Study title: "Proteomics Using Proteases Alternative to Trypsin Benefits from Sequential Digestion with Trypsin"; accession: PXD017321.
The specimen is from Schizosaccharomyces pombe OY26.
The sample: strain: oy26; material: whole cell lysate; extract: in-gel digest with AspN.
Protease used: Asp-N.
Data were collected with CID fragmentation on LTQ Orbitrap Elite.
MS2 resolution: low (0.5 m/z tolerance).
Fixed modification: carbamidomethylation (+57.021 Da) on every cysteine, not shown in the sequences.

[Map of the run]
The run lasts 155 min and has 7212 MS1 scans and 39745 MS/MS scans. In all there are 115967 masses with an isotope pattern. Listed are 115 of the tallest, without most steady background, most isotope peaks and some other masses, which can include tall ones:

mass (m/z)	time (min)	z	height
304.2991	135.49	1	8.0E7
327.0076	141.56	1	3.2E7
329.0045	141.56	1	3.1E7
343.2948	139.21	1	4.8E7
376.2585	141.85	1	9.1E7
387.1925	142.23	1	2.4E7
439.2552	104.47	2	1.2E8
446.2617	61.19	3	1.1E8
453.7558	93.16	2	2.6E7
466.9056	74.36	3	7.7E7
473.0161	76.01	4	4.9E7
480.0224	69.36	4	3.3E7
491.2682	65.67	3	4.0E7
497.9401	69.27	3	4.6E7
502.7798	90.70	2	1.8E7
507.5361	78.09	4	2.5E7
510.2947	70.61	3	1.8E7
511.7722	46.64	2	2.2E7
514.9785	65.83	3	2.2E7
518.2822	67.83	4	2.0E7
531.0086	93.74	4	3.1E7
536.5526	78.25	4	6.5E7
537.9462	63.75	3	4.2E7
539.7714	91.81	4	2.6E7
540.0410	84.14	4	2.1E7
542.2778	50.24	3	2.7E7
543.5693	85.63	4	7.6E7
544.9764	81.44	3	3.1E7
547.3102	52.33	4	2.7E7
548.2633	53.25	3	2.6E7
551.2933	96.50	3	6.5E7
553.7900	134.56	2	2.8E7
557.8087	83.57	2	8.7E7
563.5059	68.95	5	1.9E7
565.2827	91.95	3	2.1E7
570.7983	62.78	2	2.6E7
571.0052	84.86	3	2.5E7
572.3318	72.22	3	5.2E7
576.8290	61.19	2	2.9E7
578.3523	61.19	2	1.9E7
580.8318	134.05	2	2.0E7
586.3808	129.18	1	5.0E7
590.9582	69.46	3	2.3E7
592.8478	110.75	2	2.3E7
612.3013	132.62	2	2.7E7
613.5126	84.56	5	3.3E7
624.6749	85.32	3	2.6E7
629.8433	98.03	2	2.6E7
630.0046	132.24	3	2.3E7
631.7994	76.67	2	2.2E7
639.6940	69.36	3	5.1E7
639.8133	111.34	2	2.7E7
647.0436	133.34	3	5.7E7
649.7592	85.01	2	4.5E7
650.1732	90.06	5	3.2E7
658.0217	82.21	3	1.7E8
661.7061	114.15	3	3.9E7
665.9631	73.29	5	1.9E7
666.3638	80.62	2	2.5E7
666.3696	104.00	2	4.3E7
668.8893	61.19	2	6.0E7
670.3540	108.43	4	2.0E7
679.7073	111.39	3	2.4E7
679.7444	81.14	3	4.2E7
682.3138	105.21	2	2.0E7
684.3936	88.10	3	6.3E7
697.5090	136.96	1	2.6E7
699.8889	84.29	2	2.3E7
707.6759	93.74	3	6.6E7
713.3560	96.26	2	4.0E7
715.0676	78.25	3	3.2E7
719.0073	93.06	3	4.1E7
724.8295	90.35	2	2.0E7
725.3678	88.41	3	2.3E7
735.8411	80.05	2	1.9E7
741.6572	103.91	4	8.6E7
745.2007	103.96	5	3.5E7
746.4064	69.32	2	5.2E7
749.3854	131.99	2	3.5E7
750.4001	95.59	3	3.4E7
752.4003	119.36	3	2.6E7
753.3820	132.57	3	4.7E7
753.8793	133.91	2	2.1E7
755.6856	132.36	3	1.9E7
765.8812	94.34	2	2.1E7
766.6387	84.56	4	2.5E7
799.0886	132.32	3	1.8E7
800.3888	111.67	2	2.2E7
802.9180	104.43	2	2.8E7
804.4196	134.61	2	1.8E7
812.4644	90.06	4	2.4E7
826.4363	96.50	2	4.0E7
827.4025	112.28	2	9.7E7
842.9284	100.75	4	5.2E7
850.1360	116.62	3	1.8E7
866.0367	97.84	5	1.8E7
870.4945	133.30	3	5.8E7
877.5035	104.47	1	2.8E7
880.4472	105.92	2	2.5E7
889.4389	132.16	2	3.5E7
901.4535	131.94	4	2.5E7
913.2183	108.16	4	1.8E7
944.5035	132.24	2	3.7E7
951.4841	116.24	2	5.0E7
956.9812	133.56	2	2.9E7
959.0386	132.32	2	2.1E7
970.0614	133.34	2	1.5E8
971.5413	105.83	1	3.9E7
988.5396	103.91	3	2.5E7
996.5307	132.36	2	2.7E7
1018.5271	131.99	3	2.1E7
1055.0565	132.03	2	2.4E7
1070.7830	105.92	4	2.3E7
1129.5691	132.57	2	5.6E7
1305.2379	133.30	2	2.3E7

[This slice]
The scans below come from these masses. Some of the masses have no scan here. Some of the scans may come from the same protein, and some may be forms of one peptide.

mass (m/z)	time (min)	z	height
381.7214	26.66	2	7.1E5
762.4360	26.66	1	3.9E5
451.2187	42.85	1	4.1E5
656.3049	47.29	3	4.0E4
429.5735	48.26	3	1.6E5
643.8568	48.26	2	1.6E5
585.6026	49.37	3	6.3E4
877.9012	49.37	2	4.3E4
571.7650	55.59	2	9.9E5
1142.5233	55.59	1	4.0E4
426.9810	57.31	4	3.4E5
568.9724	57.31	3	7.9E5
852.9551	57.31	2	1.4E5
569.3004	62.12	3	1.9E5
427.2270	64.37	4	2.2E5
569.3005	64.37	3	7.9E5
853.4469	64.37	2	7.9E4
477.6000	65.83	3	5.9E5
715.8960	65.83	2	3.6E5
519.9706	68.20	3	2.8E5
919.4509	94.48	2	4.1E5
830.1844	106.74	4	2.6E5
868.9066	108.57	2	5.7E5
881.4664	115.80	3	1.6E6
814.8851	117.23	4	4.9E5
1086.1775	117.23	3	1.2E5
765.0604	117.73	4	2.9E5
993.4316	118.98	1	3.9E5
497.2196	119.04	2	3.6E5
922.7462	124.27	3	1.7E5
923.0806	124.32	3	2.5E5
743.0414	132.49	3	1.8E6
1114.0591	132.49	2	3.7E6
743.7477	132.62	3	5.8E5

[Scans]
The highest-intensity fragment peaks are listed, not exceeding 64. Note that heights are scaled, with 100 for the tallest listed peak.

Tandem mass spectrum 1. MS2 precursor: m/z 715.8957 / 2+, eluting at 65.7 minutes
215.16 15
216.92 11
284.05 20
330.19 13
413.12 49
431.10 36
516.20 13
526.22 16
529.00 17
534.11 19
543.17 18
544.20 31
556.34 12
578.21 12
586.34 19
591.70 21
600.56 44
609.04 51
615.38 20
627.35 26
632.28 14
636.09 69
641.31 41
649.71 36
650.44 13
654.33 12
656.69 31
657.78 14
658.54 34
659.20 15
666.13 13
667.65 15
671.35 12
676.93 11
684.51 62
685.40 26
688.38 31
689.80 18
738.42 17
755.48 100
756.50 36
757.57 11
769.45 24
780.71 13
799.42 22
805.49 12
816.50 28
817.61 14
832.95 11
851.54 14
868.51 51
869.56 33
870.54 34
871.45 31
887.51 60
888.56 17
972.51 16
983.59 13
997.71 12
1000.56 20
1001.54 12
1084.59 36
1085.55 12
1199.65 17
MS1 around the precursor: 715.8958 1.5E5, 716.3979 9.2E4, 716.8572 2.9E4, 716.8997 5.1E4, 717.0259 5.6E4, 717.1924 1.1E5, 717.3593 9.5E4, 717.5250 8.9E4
Fragment assignments: y6+ = 688.38 | y7+ = 816.50 | y8+ = 887.51 | y9+ = 1000.56 | y11++ = 609.04 | y12++ = 658.54 | b2+ = 215.16 | b4+ = 431.10 | b5+ = 544.20 | b6+ = 615.38 | b9+ = 972.51 | b11+ = 1199.65 | y6-NH3+ = 671.35 | y7-NH3+ = 799.42 | y9-NH3+ = 983.59 | b3-H2O+ = 284.05 | b4-H2O+ = 413.12 | b5-H2O+ = 526.22 | a5+ = 516.20 | y7+ isotope = 817.61 | y8+ isotope = 888.56 | y9+ isotope = 1001.54
Putative peptide: DVSEIAKKTNLVN, probability 99%

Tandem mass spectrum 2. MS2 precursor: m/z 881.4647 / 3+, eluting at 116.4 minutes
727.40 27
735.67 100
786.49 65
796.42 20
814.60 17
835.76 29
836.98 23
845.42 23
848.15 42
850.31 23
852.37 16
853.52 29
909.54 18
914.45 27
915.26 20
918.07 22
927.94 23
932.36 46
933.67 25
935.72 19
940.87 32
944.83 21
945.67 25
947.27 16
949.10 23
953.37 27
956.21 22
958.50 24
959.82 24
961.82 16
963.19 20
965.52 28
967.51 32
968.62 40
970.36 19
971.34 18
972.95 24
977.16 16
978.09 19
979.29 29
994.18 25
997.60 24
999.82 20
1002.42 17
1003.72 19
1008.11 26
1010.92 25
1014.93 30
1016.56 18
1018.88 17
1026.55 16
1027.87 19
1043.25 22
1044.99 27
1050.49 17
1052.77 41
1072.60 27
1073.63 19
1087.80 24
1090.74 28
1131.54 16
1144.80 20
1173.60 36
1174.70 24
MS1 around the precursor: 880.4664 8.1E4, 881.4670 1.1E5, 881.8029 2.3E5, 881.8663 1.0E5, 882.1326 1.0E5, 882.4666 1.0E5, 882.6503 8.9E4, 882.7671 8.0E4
Fragment assignments: y9+ = 967.51 | y13++ = 735.67 | b8+ = 796.42 | b9+ = 909.54 | b10+ = 1072.60 | b11+ = 1173.60 | b18++ = 1016.56 | b20++ = 1087.80 | b10+ isotope = 1073.63 | b11+ isotope = 1174.70
Putative peptide: DIGIKGLVLYTPNQYVEQAALEAH, probability 90%

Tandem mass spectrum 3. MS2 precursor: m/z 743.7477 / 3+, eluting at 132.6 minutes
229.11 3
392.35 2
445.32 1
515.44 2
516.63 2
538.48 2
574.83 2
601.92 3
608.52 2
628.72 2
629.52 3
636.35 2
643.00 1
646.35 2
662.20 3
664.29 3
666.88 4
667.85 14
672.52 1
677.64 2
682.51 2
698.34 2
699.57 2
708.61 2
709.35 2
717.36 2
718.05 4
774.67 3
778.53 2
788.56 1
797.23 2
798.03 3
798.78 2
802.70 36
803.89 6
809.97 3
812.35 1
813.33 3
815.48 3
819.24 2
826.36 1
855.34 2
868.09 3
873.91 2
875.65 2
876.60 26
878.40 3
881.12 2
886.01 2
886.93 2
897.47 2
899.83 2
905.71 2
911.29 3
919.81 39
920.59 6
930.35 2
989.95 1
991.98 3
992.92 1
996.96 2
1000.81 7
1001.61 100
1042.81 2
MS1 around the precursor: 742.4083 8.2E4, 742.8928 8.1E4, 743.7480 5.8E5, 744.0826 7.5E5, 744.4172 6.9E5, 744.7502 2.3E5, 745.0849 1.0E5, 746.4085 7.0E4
Fragment assignments: y9++ = 574.83 | y11++ = 666.88 | y14++ = 802.70 | y16++ = 919.81 | y17+++ = 667.85 | b2+ = 229.11 | b8+ = 897.47
Putative peptide: DIYSFGLTALSQLIKRYQI, probability 90%

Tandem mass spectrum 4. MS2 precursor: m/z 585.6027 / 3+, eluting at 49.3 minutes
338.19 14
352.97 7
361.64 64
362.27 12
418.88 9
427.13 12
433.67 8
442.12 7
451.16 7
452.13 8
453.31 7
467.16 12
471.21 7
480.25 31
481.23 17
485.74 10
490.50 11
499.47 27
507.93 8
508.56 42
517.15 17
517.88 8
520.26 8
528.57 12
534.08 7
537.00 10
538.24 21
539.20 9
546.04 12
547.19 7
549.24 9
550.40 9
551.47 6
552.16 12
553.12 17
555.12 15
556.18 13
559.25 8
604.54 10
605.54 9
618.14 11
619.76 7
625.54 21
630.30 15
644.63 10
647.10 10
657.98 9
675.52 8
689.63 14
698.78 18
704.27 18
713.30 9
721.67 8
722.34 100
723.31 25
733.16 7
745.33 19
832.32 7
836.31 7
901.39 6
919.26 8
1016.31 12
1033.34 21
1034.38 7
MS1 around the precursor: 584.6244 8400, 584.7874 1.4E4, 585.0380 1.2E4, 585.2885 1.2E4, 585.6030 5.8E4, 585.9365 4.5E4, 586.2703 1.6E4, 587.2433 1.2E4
Fragment assignments: y2+ = 338.19 | y3+ = 467.16 | y4+ = 538.24 | y6+ = 722.34 | y6++ = 361.64 | y7+ = 836.31 | y7++ = 418.88 | y11++ = 619.76 | b6+ = 630.30 | b7+ = 745.33 | b8+ = 832.32 | y4-H2O+ = 520.26 | b9-H2O+ = 901.39 | b9-H2O++ = 451.16 | b10-H2O++ or b10-NH3++ = 508.56 | b5+ or b10++ = 517.15 | y4+ isotope = 539.20 | y6+ isotope = 723.31
Putative peptide: DASRSIDSSNPSAEYR, probability 99%

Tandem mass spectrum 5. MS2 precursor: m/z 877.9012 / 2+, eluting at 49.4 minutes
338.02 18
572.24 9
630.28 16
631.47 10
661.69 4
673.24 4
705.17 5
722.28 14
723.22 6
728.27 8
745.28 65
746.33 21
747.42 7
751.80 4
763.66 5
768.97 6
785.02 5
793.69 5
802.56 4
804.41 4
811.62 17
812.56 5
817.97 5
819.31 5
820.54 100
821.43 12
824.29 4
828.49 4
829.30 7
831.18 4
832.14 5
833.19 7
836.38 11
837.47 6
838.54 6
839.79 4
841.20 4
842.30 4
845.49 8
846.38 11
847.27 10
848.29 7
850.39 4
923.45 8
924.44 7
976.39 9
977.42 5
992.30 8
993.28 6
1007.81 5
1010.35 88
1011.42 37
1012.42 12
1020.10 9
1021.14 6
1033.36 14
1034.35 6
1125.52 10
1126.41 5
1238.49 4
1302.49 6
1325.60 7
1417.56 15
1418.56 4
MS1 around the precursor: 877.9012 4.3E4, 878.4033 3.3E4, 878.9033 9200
Same neutral mass as scan 4, in a different charge state and at about the same time. Recurring here: that scan's b6+, b7+, y2+, y6+ and y7+.
Fragment assignments: y2+ = 338.02 | y6+ = 722.28 | y7+ = 836.38 | y8+ = 923.45 | y9+ = 1010.35 | y10+ = 1125.52 | y11+ = 1238.49 | y12+ = 1325.60 | y15++ = 820.54 | b6+ = 630.28 | b7+ = 745.28 | b10+ = 1033.36 | b14+ = 1417.56 | y6-NH3+ = 705.17 | y7-NH3+ = 819.31 | y9-H2O+ = 992.30 | b7-NH3+ = 728.27 | a8+ = 804.41 | y6+ isotope = 723.22 | b7+ isotope = 746.33 | y7+ isotope = 837.47 | y9+ isotope = 1011.42 | b10+ isotope = 1034.35 | y10+ isotope = 1126.41 | b14+ isotope = 1418.56
Putative peptide: DASRSIDSSNPSAEYR, probability 99%

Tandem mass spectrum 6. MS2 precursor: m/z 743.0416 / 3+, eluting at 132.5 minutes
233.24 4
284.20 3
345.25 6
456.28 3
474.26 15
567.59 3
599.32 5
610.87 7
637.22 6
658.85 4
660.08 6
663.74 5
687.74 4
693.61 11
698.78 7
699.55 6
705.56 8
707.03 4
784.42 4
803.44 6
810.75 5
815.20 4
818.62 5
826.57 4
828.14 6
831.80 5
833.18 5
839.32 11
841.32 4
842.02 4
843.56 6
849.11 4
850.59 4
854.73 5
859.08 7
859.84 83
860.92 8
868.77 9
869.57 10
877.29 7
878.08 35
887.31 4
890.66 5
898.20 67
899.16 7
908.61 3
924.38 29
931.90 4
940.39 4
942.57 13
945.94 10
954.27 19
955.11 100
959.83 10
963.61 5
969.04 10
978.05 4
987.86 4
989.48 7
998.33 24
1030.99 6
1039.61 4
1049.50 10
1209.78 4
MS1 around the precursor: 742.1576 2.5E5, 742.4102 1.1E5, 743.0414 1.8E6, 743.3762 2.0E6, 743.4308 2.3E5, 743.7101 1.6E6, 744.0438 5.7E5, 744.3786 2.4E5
Fragment assignments: y2+ = 233.24 | b4+ = 345.25 | b5+ = 474.26 | b9+ = 869.57 | b17++ = 898.20 | b18++ = 954.27 | y16-H2O++ = 868.77 | b5-H2O+ = 456.28 | b18-H2O++ or b18-NH3++ = 945.94 | b19++ or b10+ = 998.33
Putative peptide: DSAAEPSNPELEGVRELLSTL, probability 99%

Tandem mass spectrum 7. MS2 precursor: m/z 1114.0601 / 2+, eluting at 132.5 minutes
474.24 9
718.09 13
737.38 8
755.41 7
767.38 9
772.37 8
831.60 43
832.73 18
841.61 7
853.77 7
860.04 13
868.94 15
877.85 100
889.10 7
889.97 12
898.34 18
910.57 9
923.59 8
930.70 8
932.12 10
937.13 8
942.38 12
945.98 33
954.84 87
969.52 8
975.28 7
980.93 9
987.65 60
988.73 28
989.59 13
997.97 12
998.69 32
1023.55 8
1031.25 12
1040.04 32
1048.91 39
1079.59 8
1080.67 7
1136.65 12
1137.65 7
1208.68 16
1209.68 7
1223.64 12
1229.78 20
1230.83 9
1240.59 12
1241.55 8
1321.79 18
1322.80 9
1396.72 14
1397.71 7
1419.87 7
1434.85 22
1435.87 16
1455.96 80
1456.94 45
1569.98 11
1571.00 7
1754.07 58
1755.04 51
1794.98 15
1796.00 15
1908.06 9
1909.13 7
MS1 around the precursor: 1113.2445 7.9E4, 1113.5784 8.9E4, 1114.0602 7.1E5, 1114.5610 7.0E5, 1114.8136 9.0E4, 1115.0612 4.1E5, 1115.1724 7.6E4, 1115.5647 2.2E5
Fragment assignments: y7+ = 831.60 | y8+ = 930.70 | y9+ = 987.65 | y11+ = 1229.78 | y13+ = 1455.96 | y14+ = 1569.98 | y16+ = 1754.07 | y16++ = 877.85 | y17++ = 942.38 | b5+ = 474.24 | b8+ = 772.37 | b12+ = 1240.59 | b14+ = 1396.72 | b17+ = 1794.98 | b18+ = 1908.06 | b18++ = 954.84 | b20++ = 1048.91 | b8-NH3+ = 755.41 | b12-NH3+ = 1223.64 | b17-H2O++ = 889.10 | y7+ isotope = 832.73 | y9+ isotope = 988.73 | y11+ isotope = 1230.83 | b12+ isotope = 1241.55 | b14+ isotope = 1397.71 | y13+ isotope = 1456.94 | y14+ isotope = 1571.00 | y16+ isotope = 1755.04 | b17+ isotope = 1796.00 | b18+ isotope = 1909.13
Putative peptide: DSAAEPSNPELEGVRELLSTL, probability 99%

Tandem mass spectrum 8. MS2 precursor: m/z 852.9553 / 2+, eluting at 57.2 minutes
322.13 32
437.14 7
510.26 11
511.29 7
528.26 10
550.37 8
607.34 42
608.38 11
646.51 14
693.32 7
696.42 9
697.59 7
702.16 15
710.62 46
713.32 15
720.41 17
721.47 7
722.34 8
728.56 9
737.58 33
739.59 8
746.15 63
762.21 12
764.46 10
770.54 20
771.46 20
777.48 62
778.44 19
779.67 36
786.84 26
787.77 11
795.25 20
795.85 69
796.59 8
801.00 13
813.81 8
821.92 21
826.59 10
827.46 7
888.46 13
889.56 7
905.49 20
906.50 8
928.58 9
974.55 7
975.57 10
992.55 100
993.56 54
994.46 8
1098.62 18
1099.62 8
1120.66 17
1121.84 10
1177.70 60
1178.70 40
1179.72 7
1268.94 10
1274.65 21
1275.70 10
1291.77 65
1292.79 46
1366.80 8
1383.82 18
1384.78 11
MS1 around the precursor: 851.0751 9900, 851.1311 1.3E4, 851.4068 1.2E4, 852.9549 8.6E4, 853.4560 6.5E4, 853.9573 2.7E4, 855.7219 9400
Fragment assignments: y2+ = 322.13 | y3+ = 437.14 | y4+ = 550.37 | y5+ = 607.34 | y6+ = 720.41 | y7+ = 777.48 | y8+ = 905.49 | y9+ = 992.55 | y10+ = 1120.66 | y11+ = 1177.70 | y12+ = 1291.77 | y12++ = 646.51 | y13++ = 710.62 | y14++ = 746.15 | y15++ = 795.85 | b5+ = 528.26 | b7+ = 713.32 | b9+ = 928.58 | b11+ = 1098.62 | b14+ = 1383.82 | b15++ = 770.54 | y8-NH3+ = 888.46 | y9-H2O+ = 974.55 | y9-NH3+ = 975.57 | y12-NH3+ = 1274.65 | b5-H2O+ = 510.26 | b7-NH3+ = 696.42 | b14-NH3+ = 1366.80 | y5+ isotope = 608.38 | y6+ isotope = 721.47 | y7+ isotope = 778.44 | y8-NH3+ isotope = 889.56 | y8+ isotope = 906.50 | y9+ isotope = 993.56 | b11+ isotope = 1099.62 | y10+ isotope = 1121.84 | y11+ isotope = 1178.70 | y12-NH3+ isotope = 1275.70 | y12+ isotope = 1292.79 | b14+ isotope = 1384.78
Putative peptide: DVAKNGKSQGLGLDRF, probability 99%

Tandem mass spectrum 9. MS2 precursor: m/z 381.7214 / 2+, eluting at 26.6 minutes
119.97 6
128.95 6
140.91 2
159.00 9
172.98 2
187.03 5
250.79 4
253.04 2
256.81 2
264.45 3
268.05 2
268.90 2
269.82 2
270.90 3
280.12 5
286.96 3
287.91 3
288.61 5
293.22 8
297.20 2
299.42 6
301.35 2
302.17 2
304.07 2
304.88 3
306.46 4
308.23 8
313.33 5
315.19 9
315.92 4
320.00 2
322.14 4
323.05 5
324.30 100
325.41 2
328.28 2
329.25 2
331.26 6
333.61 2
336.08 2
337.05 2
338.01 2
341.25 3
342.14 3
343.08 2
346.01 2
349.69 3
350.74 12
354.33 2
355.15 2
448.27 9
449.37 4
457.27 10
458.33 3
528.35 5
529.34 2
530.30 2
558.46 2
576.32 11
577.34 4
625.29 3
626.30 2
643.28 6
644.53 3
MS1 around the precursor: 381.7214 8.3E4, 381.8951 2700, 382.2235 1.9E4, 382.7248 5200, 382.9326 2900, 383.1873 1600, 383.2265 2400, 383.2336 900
Fragment assignments: y1+ = 119.97 | y4+ = 448.27 | y5+ = 576.32 | y6++ = 324.30 | b2+ = 187.03 | b3+ = 315.19 | b6+ = 643.28 | y3-H2O+ = 302.17 | b6-H2O+ = 625.29 | a2+ = 159.00 | y4+ isotope = 449.37 | y5+ isotope = 577.34
Putative peptide: DAKKSLT, probability 99%

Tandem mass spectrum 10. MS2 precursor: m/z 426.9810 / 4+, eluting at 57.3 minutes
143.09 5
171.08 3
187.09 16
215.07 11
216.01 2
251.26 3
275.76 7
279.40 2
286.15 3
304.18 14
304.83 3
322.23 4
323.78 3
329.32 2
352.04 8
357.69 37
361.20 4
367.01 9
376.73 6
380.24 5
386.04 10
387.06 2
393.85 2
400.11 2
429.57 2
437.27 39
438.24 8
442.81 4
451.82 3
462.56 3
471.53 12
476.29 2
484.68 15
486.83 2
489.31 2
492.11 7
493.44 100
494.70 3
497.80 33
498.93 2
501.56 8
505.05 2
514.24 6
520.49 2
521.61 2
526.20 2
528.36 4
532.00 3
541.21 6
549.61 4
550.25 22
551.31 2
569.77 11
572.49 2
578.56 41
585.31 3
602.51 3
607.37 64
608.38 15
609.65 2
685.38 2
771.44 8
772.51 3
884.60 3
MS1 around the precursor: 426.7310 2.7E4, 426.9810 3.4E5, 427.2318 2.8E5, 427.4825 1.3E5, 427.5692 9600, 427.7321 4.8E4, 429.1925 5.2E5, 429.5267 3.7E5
Same neutral mass as scan 8, at another charge and at about the same time. Recurring here: that scan's b5+, y2+, y3+, y4+ and y5+.
Fragment assignments: y2+ = 322.23 | y3+ = 437.27 | y4+ = 550.25 | y5+ = 607.37 | y14+++ = 497.80 | b2+ = 215.07 | b3+ = 286.15 | b5+ = 528.36 | b6+ = 585.31 | b7++ = 357.69 | b10++ = 493.44 | b11+++ = 367.01 | b12++ = 578.56 | b12+++ = 386.04 | a2+ = 187.09 | y2-H2O+ or y5++ = 304.18 | b10-H2O++ or b10-NH3++ = 484.68 | b12-NH3++ or b12-H2O++ = 569.77 | y3+ isotope = 438.24 | y4+ isotope = 551.31 | y5+ isotope = 608.38
Putative peptide: DVAKNGKSQGLGLDRF, probability 99%

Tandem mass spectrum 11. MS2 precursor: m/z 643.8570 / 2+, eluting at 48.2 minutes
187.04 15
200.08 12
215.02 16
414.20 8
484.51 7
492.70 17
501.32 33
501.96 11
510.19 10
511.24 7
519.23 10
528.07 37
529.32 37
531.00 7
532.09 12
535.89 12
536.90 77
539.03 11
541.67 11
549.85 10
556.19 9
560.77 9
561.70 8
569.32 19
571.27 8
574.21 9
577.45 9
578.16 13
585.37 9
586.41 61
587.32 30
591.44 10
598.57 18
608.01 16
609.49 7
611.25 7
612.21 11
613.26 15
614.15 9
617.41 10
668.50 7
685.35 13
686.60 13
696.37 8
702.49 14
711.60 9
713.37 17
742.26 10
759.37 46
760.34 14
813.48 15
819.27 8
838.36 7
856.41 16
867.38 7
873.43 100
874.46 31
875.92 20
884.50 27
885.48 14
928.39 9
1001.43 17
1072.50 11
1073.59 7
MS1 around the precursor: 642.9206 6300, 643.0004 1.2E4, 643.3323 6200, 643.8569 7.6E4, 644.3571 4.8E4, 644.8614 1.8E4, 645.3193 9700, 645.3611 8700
Against scan 8, the neutral mass is about 418.20 Da lighter. Shared peaks include scan 8's b7+ and b9+. Shifted by that mass, divided by the ion's charge: that scan's y9+ to 574.21 (y6+ here), y10+ to 702.49 (y7+ here), y11+ to 759.37 (y8+ here), y12+ to 873.43 (y9+ here), y13++ to 501.32 (y10++ here).
Fragment assignments: y6+ = 574.21 | y7+ = 702.49 | y8+ = 759.37 | y9+ = 873.43 | y10+ = 1001.43 | y10++ = 501.32 | y11+ = 1072.50 | y11++ = 536.90 | y12++ = 586.41 | b2+ = 215.02 | b4+ = 414.20 | b6+ = 585.37 | b7+ = 713.37 | b9+ = 928.39 | b11++ = 549.85 | y9-NH3+ = 856.41 | b5-H2O+ = 510.19 | b7-NH3+ = 696.37 | a2+ = 187.04 | b5+ or y11-H2O++ = 528.07 | y7-NH3+ or a7+ = 685.35 | y8+ isotope = 760.34 | y9+ isotope = 874.46 | y11+ isotope = 1073.59
Putative peptide: DVAKNGKSQGLGL, probability 99%

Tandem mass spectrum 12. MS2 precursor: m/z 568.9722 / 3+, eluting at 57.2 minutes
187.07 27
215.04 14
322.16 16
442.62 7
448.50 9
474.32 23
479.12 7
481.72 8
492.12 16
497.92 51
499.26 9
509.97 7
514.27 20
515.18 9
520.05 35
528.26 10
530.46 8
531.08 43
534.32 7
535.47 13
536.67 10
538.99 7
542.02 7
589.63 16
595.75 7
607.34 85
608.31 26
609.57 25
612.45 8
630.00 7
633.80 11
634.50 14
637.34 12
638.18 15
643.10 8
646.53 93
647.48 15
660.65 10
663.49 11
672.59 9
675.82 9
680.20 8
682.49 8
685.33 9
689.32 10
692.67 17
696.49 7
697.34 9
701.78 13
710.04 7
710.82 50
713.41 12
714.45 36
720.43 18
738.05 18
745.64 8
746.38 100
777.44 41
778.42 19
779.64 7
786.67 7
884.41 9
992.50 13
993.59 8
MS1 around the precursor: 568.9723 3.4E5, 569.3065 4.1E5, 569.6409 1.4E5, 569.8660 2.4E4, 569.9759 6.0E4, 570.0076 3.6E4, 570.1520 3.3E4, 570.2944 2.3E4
Same neutral mass as scan 10, at another charge and at about the same time. Shared peaks include scan 10's b2+, b5+, y2+, y5+ and y14+++.
Fragment assignments: y2+ = 322.16 | y5+ = 607.34 | y6+ = 720.43 | y7+ = 777.44 | y9+ = 992.50 | y11++ = 589.63 | y12++ = 646.53 | y13++ = 710.82 | y14++ = 746.38 | y14+++ = 497.92 | y15+++ = 531.08 | b2+ = 215.04 | b5+ = 528.26 | b7+ = 713.41 | b14++ = 692.67 | b15+++ = 514.27 | y15-H2O++ = 786.67 | a2+ = 187.07 | y5+ isotope = 608.31 | y7+ isotope = 778.42 | y9+ isotope = 993.59
Putative peptide: DVAKNGKSQGLGLDRF, probability 99%

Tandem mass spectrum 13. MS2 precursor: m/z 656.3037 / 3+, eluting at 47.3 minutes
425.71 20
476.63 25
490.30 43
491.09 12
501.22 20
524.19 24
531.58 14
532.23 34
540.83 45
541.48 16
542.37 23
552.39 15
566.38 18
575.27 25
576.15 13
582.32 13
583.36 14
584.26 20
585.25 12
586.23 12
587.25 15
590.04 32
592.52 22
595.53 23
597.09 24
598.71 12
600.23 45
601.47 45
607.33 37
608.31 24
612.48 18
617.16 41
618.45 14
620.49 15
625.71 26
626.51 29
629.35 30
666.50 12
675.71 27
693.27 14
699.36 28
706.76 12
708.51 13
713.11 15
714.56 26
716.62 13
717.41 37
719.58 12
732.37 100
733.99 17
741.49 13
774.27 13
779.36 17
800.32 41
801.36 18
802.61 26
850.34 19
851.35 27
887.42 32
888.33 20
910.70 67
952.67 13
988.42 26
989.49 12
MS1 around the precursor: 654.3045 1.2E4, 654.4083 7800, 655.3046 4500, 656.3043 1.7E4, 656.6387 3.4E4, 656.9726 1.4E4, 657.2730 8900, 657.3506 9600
Fragment assignments: y4+ = 501.22 | y5+ = 600.23 | y6+ = 699.36 | y7+ = 800.32 | y8+ = 887.42 | y9+ = 988.42 | b4+ = 524.19 | b7+ = 779.36 | b8+ = 850.34 | b8++ = 425.71 | b9++ = 490.30 | b10++ = 540.83 | b11++ = 584.26 | b14++ = 733.99 | b15++ = 802.61 | b17++ = 910.70 | y7+ isotope = 801.36 | y8+ isotope = 888.33 | y9+ isotope = 989.49
Putative peptide: (+42.01)-SHKEPSAAETSTVVHSEE, probability 99%

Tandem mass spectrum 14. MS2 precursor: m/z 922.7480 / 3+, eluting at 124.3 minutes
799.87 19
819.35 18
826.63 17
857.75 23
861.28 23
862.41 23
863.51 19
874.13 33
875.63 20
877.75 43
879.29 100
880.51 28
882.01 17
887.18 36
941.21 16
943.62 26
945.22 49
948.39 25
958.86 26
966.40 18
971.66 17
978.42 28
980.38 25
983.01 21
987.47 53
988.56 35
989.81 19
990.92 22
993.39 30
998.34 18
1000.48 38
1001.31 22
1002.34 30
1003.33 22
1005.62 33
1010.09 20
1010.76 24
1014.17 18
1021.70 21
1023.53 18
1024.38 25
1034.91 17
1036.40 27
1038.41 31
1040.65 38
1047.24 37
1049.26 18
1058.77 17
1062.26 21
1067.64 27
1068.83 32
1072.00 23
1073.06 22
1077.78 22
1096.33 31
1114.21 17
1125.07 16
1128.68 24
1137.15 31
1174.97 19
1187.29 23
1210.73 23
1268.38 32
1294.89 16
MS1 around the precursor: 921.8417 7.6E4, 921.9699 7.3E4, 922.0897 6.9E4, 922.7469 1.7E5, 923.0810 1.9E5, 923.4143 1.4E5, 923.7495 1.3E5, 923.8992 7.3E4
Fragment assignments: y9+ = 948.39 | y10+ = 1005.62 | b8+ = 879.29 | b14++ = 799.87 | b21++ = 1137.15 | b22++ = 1210.73
Putative peptide: DNHNVEGIDCVNACYGGVNALFNTI, probability 60% / none of these, probability 40%

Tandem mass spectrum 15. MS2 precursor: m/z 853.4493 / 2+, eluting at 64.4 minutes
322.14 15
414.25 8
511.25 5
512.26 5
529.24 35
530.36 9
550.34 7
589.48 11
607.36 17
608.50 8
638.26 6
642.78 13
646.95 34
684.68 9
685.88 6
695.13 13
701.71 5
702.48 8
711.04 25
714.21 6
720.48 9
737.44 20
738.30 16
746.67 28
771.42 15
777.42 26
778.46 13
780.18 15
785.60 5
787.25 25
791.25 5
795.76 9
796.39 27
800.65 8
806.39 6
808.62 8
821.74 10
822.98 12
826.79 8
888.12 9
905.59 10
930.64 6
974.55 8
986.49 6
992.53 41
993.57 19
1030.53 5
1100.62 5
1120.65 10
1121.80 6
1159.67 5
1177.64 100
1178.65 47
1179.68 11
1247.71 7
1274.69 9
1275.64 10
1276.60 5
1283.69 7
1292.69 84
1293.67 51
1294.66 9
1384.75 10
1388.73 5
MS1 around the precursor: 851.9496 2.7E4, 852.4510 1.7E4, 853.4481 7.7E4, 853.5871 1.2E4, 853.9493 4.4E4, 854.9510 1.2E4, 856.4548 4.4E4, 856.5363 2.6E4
Compared with scan 8, this peptide measures about 0.99 Da heavier. Recurring here: that scan's y6+, y7+, y8+, y9+, y10+, y11+, y12++ and y13++.
Fragment assignments: y2+ = 322.14 | y4+ = 550.34 | y5+ = 607.36 | y6+ = 720.48 | y7+ = 777.42 | y8+ = 905.59 | y9+ = 992.53 | y10+ = 1120.65 | y11+ = 1177.64 | y11++ = 589.48 | y12+ = 1292.69 | y12++ = 646.95 | y13++ = 711.04 | y14++ = 746.67 | y15++ = 796.39 | b4+ = 414.25 | b5+ = 529.24 | b10+ = 986.49 | b14+ = 1384.75 | y9-H2O+ = 974.55 | y11-H2O+ = 1159.67 | y12-H2O+ = 1274.69 | y12-NH3+ = 1275.64 | y14-H2O++ = 737.44 | b5-H2O+ = 511.25 | b5+ isotope = 530.36 | y5+ isotope = 608.50 | y7+ isotope = 778.46 | y9+ isotope = 993.57 | y10+ isotope = 1121.80 | y11+ isotope = 1178.65 | y12-NH3+ isotope = 1276.60 | y12+ isotope = 1293.67
Putative peptide: DVAKN(+0.98)GKSQGLGLDRF, probability 99%

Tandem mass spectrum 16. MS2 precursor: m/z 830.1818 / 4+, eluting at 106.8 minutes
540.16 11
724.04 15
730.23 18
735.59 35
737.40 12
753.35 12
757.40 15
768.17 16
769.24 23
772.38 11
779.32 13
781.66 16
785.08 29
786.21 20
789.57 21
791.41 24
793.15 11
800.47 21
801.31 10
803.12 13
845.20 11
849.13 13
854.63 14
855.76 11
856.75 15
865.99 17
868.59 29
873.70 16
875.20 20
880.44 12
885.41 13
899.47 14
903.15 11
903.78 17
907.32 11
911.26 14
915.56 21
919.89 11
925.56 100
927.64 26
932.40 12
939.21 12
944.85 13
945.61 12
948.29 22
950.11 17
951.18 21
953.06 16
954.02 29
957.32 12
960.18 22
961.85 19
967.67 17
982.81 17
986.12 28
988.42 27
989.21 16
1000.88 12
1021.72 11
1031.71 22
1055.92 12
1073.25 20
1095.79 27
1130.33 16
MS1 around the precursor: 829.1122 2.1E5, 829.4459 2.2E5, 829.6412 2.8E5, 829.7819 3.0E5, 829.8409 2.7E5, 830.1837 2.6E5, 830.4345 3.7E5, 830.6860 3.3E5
Fragment assignments: y8+ = 868.59 | y9+ = 967.67 | y13++ = 735.59 | b6+ = 791.41 | b14++ = 793.15
Putative peptide: (+42.01)-SFDRKDIGIKGLVLYTPNQYVEQAALEAH, probability 85% / none of these, probability 15%

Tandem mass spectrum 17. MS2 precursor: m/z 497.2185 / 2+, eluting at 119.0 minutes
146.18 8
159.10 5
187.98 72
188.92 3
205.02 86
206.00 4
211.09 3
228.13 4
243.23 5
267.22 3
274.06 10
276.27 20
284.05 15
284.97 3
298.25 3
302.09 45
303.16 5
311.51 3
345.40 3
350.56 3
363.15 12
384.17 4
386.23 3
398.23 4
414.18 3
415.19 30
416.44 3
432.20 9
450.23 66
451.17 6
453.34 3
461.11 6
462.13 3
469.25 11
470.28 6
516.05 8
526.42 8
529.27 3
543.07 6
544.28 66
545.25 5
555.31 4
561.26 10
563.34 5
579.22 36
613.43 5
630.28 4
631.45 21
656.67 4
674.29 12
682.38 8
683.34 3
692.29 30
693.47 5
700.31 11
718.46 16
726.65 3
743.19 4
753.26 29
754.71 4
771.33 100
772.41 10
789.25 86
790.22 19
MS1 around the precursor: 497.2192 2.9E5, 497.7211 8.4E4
Fragment assignments: y1+ = 205.02 | y2+ = 276.27 | y3+ = 363.15 | y4+ = 450.23 | y5+ = 579.22 | y6+ = 692.29 | b2+ = 302.09 | b3+ = 415.19 | b4+ = 544.28 | b7+ = 789.25 | y4-H2O+ = 432.20 | y5-H2O+ = 561.26 | y6-H2O+ = 674.29 | b2-H2O+ = 284.05 | b6-H2O+ = 700.31 | b7-H2O+ = 771.33 | a2+ = 274.06 | immonium W = 159.10 | y4+ isotope = 451.17 | b4+ isotope = 545.25 | y6+ isotope = 693.47 | b7-H2O+ isotope = 772.41 | b7+ isotope = 790.22
Putative peptide: DWIESSAW, probability 99%

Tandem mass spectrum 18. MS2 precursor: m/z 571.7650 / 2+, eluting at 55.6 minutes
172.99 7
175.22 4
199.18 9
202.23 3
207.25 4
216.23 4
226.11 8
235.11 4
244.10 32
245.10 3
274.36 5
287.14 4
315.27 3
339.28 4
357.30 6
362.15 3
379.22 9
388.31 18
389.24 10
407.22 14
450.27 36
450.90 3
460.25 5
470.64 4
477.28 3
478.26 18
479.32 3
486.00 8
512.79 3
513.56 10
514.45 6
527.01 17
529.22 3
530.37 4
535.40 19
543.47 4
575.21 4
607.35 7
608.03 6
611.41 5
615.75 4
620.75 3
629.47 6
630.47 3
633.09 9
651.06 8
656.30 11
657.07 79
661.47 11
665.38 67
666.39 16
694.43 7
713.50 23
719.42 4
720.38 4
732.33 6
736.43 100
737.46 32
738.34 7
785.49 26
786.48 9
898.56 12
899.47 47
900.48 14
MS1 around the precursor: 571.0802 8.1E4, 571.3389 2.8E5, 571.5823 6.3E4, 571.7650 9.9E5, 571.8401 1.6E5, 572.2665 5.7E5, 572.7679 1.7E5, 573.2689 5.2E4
Fragment assignments: y1+ = 175.22 | y2+ = 274.36 | y3+ = 388.31 | y5+ = 665.38 | y6+ = 736.43 | y7+ = 899.47 | y7++ = 450.27 | b3+ = 244.10 | b4+ = 407.22 | b5+ = 478.26 | y6-NH3+ = 719.42 | b3-H2O+ = 226.11 | b5-H2O+ = 460.25 | b6-NH3+ = 575.21 | a3+ = 216.23 | a4+ = 379.22 | b5+ isotope = 479.32 | y5+ isotope = 666.39 | y6+ isotope = 737.46 | y7+ isotope = 900.48
Putative peptide: DGAYANYNVR, probability 99%

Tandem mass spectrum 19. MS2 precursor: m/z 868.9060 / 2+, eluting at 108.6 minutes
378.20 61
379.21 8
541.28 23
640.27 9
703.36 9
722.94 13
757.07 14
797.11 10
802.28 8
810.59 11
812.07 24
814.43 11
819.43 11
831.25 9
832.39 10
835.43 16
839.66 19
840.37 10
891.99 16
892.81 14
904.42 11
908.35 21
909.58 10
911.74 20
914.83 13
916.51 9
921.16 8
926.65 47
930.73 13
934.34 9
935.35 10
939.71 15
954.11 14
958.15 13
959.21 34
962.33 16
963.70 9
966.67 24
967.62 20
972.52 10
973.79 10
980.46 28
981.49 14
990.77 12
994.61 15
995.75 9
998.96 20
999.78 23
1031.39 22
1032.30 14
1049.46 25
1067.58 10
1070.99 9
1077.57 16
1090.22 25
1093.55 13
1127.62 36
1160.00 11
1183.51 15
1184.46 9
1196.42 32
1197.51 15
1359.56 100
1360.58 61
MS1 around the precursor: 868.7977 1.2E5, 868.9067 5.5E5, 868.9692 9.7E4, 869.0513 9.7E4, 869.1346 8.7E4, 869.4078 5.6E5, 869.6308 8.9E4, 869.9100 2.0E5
Fragment assignments: y3+ = 378.20 | y4+ = 541.28 | y10+ = 1183.51 | b8+ = 980.46 | b9+ = 1067.58 | b10+ = 1196.42 | b11+ = 1359.56 | y7-H2O+ = 840.37 | b9-H2O+ = 1049.46 | y3+ isotope = 379.21 | b8+ isotope = 981.49 | y10+ isotope = 1184.46 | b10+ isotope = 1197.51 | b11+ isotope = 1360.58
Putative peptide: DFYKPDLTSEYPYV, probability 90%

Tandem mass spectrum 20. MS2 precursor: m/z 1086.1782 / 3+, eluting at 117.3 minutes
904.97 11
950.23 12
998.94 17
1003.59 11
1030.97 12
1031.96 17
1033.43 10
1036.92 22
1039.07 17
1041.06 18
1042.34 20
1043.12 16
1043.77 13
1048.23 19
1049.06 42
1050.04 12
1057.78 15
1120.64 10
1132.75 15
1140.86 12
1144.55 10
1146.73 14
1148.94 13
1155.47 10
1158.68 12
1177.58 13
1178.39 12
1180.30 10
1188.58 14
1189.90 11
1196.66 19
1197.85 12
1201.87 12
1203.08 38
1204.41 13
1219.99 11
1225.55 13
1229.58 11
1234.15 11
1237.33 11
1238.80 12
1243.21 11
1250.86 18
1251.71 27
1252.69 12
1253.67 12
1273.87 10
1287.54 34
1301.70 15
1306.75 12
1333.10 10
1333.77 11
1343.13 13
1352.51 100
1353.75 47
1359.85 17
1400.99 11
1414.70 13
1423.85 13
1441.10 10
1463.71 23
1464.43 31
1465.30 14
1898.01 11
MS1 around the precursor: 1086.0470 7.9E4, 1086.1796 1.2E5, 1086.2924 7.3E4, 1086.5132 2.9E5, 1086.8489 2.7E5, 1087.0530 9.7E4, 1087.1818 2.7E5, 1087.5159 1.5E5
Fragment assignments: y10+ = 1229.58 | y12+ = 1423.85 | y16+ = 1898.01 | y17++ = 1030.97 | y20++ = 1189.90 | y23++ = 1352.51 | b10+ = 1196.66 | b24++ = 1463.71 | b10+ isotope = 1197.85
Putative peptide: DFYKPDLTSEYPYVDGHFSLECYVKAL, probability 90%

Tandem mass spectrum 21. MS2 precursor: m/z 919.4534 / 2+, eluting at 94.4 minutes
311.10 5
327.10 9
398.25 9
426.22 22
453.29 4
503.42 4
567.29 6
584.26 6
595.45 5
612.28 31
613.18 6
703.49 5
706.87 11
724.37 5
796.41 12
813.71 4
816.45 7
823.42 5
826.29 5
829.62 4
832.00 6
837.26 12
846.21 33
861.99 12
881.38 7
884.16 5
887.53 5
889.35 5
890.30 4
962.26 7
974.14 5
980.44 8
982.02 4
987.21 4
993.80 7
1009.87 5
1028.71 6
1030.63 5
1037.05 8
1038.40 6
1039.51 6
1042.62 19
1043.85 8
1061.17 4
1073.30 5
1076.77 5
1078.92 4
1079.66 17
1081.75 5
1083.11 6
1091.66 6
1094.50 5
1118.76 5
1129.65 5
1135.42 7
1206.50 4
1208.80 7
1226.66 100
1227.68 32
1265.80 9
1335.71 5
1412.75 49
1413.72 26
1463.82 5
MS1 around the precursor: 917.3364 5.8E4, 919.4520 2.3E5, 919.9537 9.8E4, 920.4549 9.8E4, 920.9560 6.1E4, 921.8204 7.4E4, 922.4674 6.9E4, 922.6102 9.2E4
Fragment assignments: y4+ = 503.42 | y6+ = 703.49 | y7+ = 816.45 | y9+ = 1042.62 | y10+ = 1129.65 | y11+ = 1226.66 | y12+ = 1412.75 | y12++ = 706.87 | y15++ = 861.99 | b3+ = 327.10 | b4+ = 426.22 | b5+ = 612.28 | b7+ = 796.41 | b10+ = 1135.42 | b11+ = 1206.50 | b12+ = 1335.71 | b13+ = 1463.82 | b15++ = 846.21 | a4+ = 398.25 | a5+ = 584.26 | b5+ isotope = 613.18 | y11+ isotope = 1227.68 | y12+ isotope = 1413.72
Putative peptide: DPNVWPSPEIAEKQVE, probability 99%

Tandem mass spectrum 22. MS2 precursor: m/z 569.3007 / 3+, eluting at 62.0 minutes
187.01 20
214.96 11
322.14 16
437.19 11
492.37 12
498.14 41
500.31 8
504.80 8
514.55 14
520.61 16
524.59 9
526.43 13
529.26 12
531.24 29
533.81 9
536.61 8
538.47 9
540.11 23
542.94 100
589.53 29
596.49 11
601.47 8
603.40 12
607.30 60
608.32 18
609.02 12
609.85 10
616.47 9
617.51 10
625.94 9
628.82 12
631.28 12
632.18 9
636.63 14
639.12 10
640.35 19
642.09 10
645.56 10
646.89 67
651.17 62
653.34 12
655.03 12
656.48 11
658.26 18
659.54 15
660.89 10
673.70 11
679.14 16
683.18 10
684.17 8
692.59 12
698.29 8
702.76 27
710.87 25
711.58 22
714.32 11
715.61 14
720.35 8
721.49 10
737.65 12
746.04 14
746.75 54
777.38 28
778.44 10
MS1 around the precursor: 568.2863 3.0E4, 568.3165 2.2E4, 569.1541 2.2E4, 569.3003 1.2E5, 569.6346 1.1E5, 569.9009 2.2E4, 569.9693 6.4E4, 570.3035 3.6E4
The same neutral mass as scan 15, at another charge, but 2 min earlier. The peaks in common include that scan's y2+, y5+, y6+, y7+, y11++, y12++, y13++ and y14++.
Fragment assignments: y2+ = 322.14 | y3+ = 437.19 | y5+ = 607.30 | y6+ = 720.35 | y7+ = 777.38 | y11++ = 589.53 | y12++ = 646.89 | y13++ = 710.87 | y14++ = 746.75 | y14+++ = 498.14 | b2+ = 214.96 | b5+ = 529.26 | b7+ = 714.32 | a2+ = 187.01 | y5+ isotope = 608.32 | y7+ isotope = 778.44
Putative peptide: DVAKN(+0.98)GKSQGLGLDRF, probability 98%

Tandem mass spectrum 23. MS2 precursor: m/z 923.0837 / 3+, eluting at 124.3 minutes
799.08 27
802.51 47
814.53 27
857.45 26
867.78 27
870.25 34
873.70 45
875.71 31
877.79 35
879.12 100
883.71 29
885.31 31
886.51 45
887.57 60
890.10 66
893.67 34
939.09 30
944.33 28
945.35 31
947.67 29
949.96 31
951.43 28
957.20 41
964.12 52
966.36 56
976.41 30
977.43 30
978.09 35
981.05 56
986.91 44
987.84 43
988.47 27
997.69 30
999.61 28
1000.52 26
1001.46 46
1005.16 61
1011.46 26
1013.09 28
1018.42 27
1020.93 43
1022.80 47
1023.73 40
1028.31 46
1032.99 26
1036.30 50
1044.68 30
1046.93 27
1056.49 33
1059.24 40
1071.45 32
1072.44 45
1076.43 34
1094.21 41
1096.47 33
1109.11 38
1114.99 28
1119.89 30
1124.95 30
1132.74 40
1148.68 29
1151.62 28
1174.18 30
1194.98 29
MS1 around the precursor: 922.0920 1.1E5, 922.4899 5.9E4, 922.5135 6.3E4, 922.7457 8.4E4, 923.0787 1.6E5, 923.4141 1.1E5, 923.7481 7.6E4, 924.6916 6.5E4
Fragment assignments: y11-NH3+ = 1151.62
Putative peptide: DNHNVEGIDCVNACYGGVNALFNTI via the M+1 peak, probability 35% / none of these, probability 65%

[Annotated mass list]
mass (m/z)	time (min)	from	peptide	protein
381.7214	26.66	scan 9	DAKKSLT	hcs1
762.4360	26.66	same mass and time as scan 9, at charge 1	DAKKSLT	hcs1
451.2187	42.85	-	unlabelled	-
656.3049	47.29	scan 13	(+42.01)-SHKEPSAAETSTVVHSEE	SPAC1527.03
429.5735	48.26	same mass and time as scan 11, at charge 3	DVAKNGKSQGLGL	hcs1
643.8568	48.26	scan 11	DVAKNGKSQGLGL	hcs1
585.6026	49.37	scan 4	DASRSIDSSNPSAEYR	SPAC1527.03
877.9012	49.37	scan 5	DASRSIDSSNPSAEYR	SPAC1527.03
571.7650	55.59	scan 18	DGAYANYNVR	hcs1
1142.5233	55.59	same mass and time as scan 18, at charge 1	DGAYANYNVR	hcs1
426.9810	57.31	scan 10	DVAKNGKSQGLGLDRF	hcs1
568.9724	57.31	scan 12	DVAKNGKSQGLGLDRF	hcs1
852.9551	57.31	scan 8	DVAKNGKSQGLGLDRF	hcs1
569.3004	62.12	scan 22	DVAKN(+0.98)GKSQGLGLDRF	hcs1
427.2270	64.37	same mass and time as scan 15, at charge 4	DVAKN(+0.98)GKSQGLGLDRF	hcs1
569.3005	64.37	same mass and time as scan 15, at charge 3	DVAKN(+0.98)GKSQGLGLDRF	hcs1
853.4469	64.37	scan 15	DVAKN(+0.98)GKSQGLGLDRF	hcs1
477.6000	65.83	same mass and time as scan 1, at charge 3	DVSEIAKKTNLVN	hcs1
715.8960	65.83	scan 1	DVSEIAKKTNLVN	hcs1
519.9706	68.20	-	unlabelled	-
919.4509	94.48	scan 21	DPNVWPSPEIAEKQVE	SPAC1527.03
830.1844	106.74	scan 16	(+42.01)-SFDRKDIGIKGLVLYTPNQYVEQAALEAH	hcs1
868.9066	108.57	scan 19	DFYKPDLTSEYPYV	hcs1
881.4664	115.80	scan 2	DIGIKGLVLYTPNQYVEQAALEAH	hcs1
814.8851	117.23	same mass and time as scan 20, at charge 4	DFYKPDLTSEYPYVDGHFSLECYVKAL	hcs1
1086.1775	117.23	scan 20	DFYKPDLTSEYPYVDGHFSLECYVKAL	hcs1
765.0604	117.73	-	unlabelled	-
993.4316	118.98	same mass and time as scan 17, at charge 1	DWIESSAW	hcs1
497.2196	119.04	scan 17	DWIESSAW	hcs1
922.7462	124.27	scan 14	DNHNVEGIDCVNACYGGVNALFNTI (uncertain)	hcs1, if the peptide is right
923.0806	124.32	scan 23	DNHNVEGIDCVNACYGGVNALFNTI via the M+1 peak (only a guess)	hcs1, if the peptide is right
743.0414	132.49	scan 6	DSAAEPSNPELEGVRELLSTL	hcs1
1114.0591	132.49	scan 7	DSAAEPSNPELEGVRELLSTL	hcs1
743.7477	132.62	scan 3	DIYSFGLTALSQLIKRYQI	hcs1

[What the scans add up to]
- Scans 1, 2, 3, 6, 7, 8, 9, 10, 11, 12, 15, 16, 17, 18, 19, 20 and 22: 12 peptides of Hydroxymethylglutaryl-CoA synthase (hcs1, P54874). These scans cover residues 2-30, 55-73, 130-137, 192-244, 268-295 and 375-387 of its 447 residues. Scans 14 and 23 may belong here too.
- Scans 4, 5, 13 and 21: 3 peptides of Uncharacterized HTH La-type RNA-binding protein C1527.03 (SPAC1527.03, Q9P6K0). These scans cover residues 2-19, 110-125 and 201-216 of its 475 residues.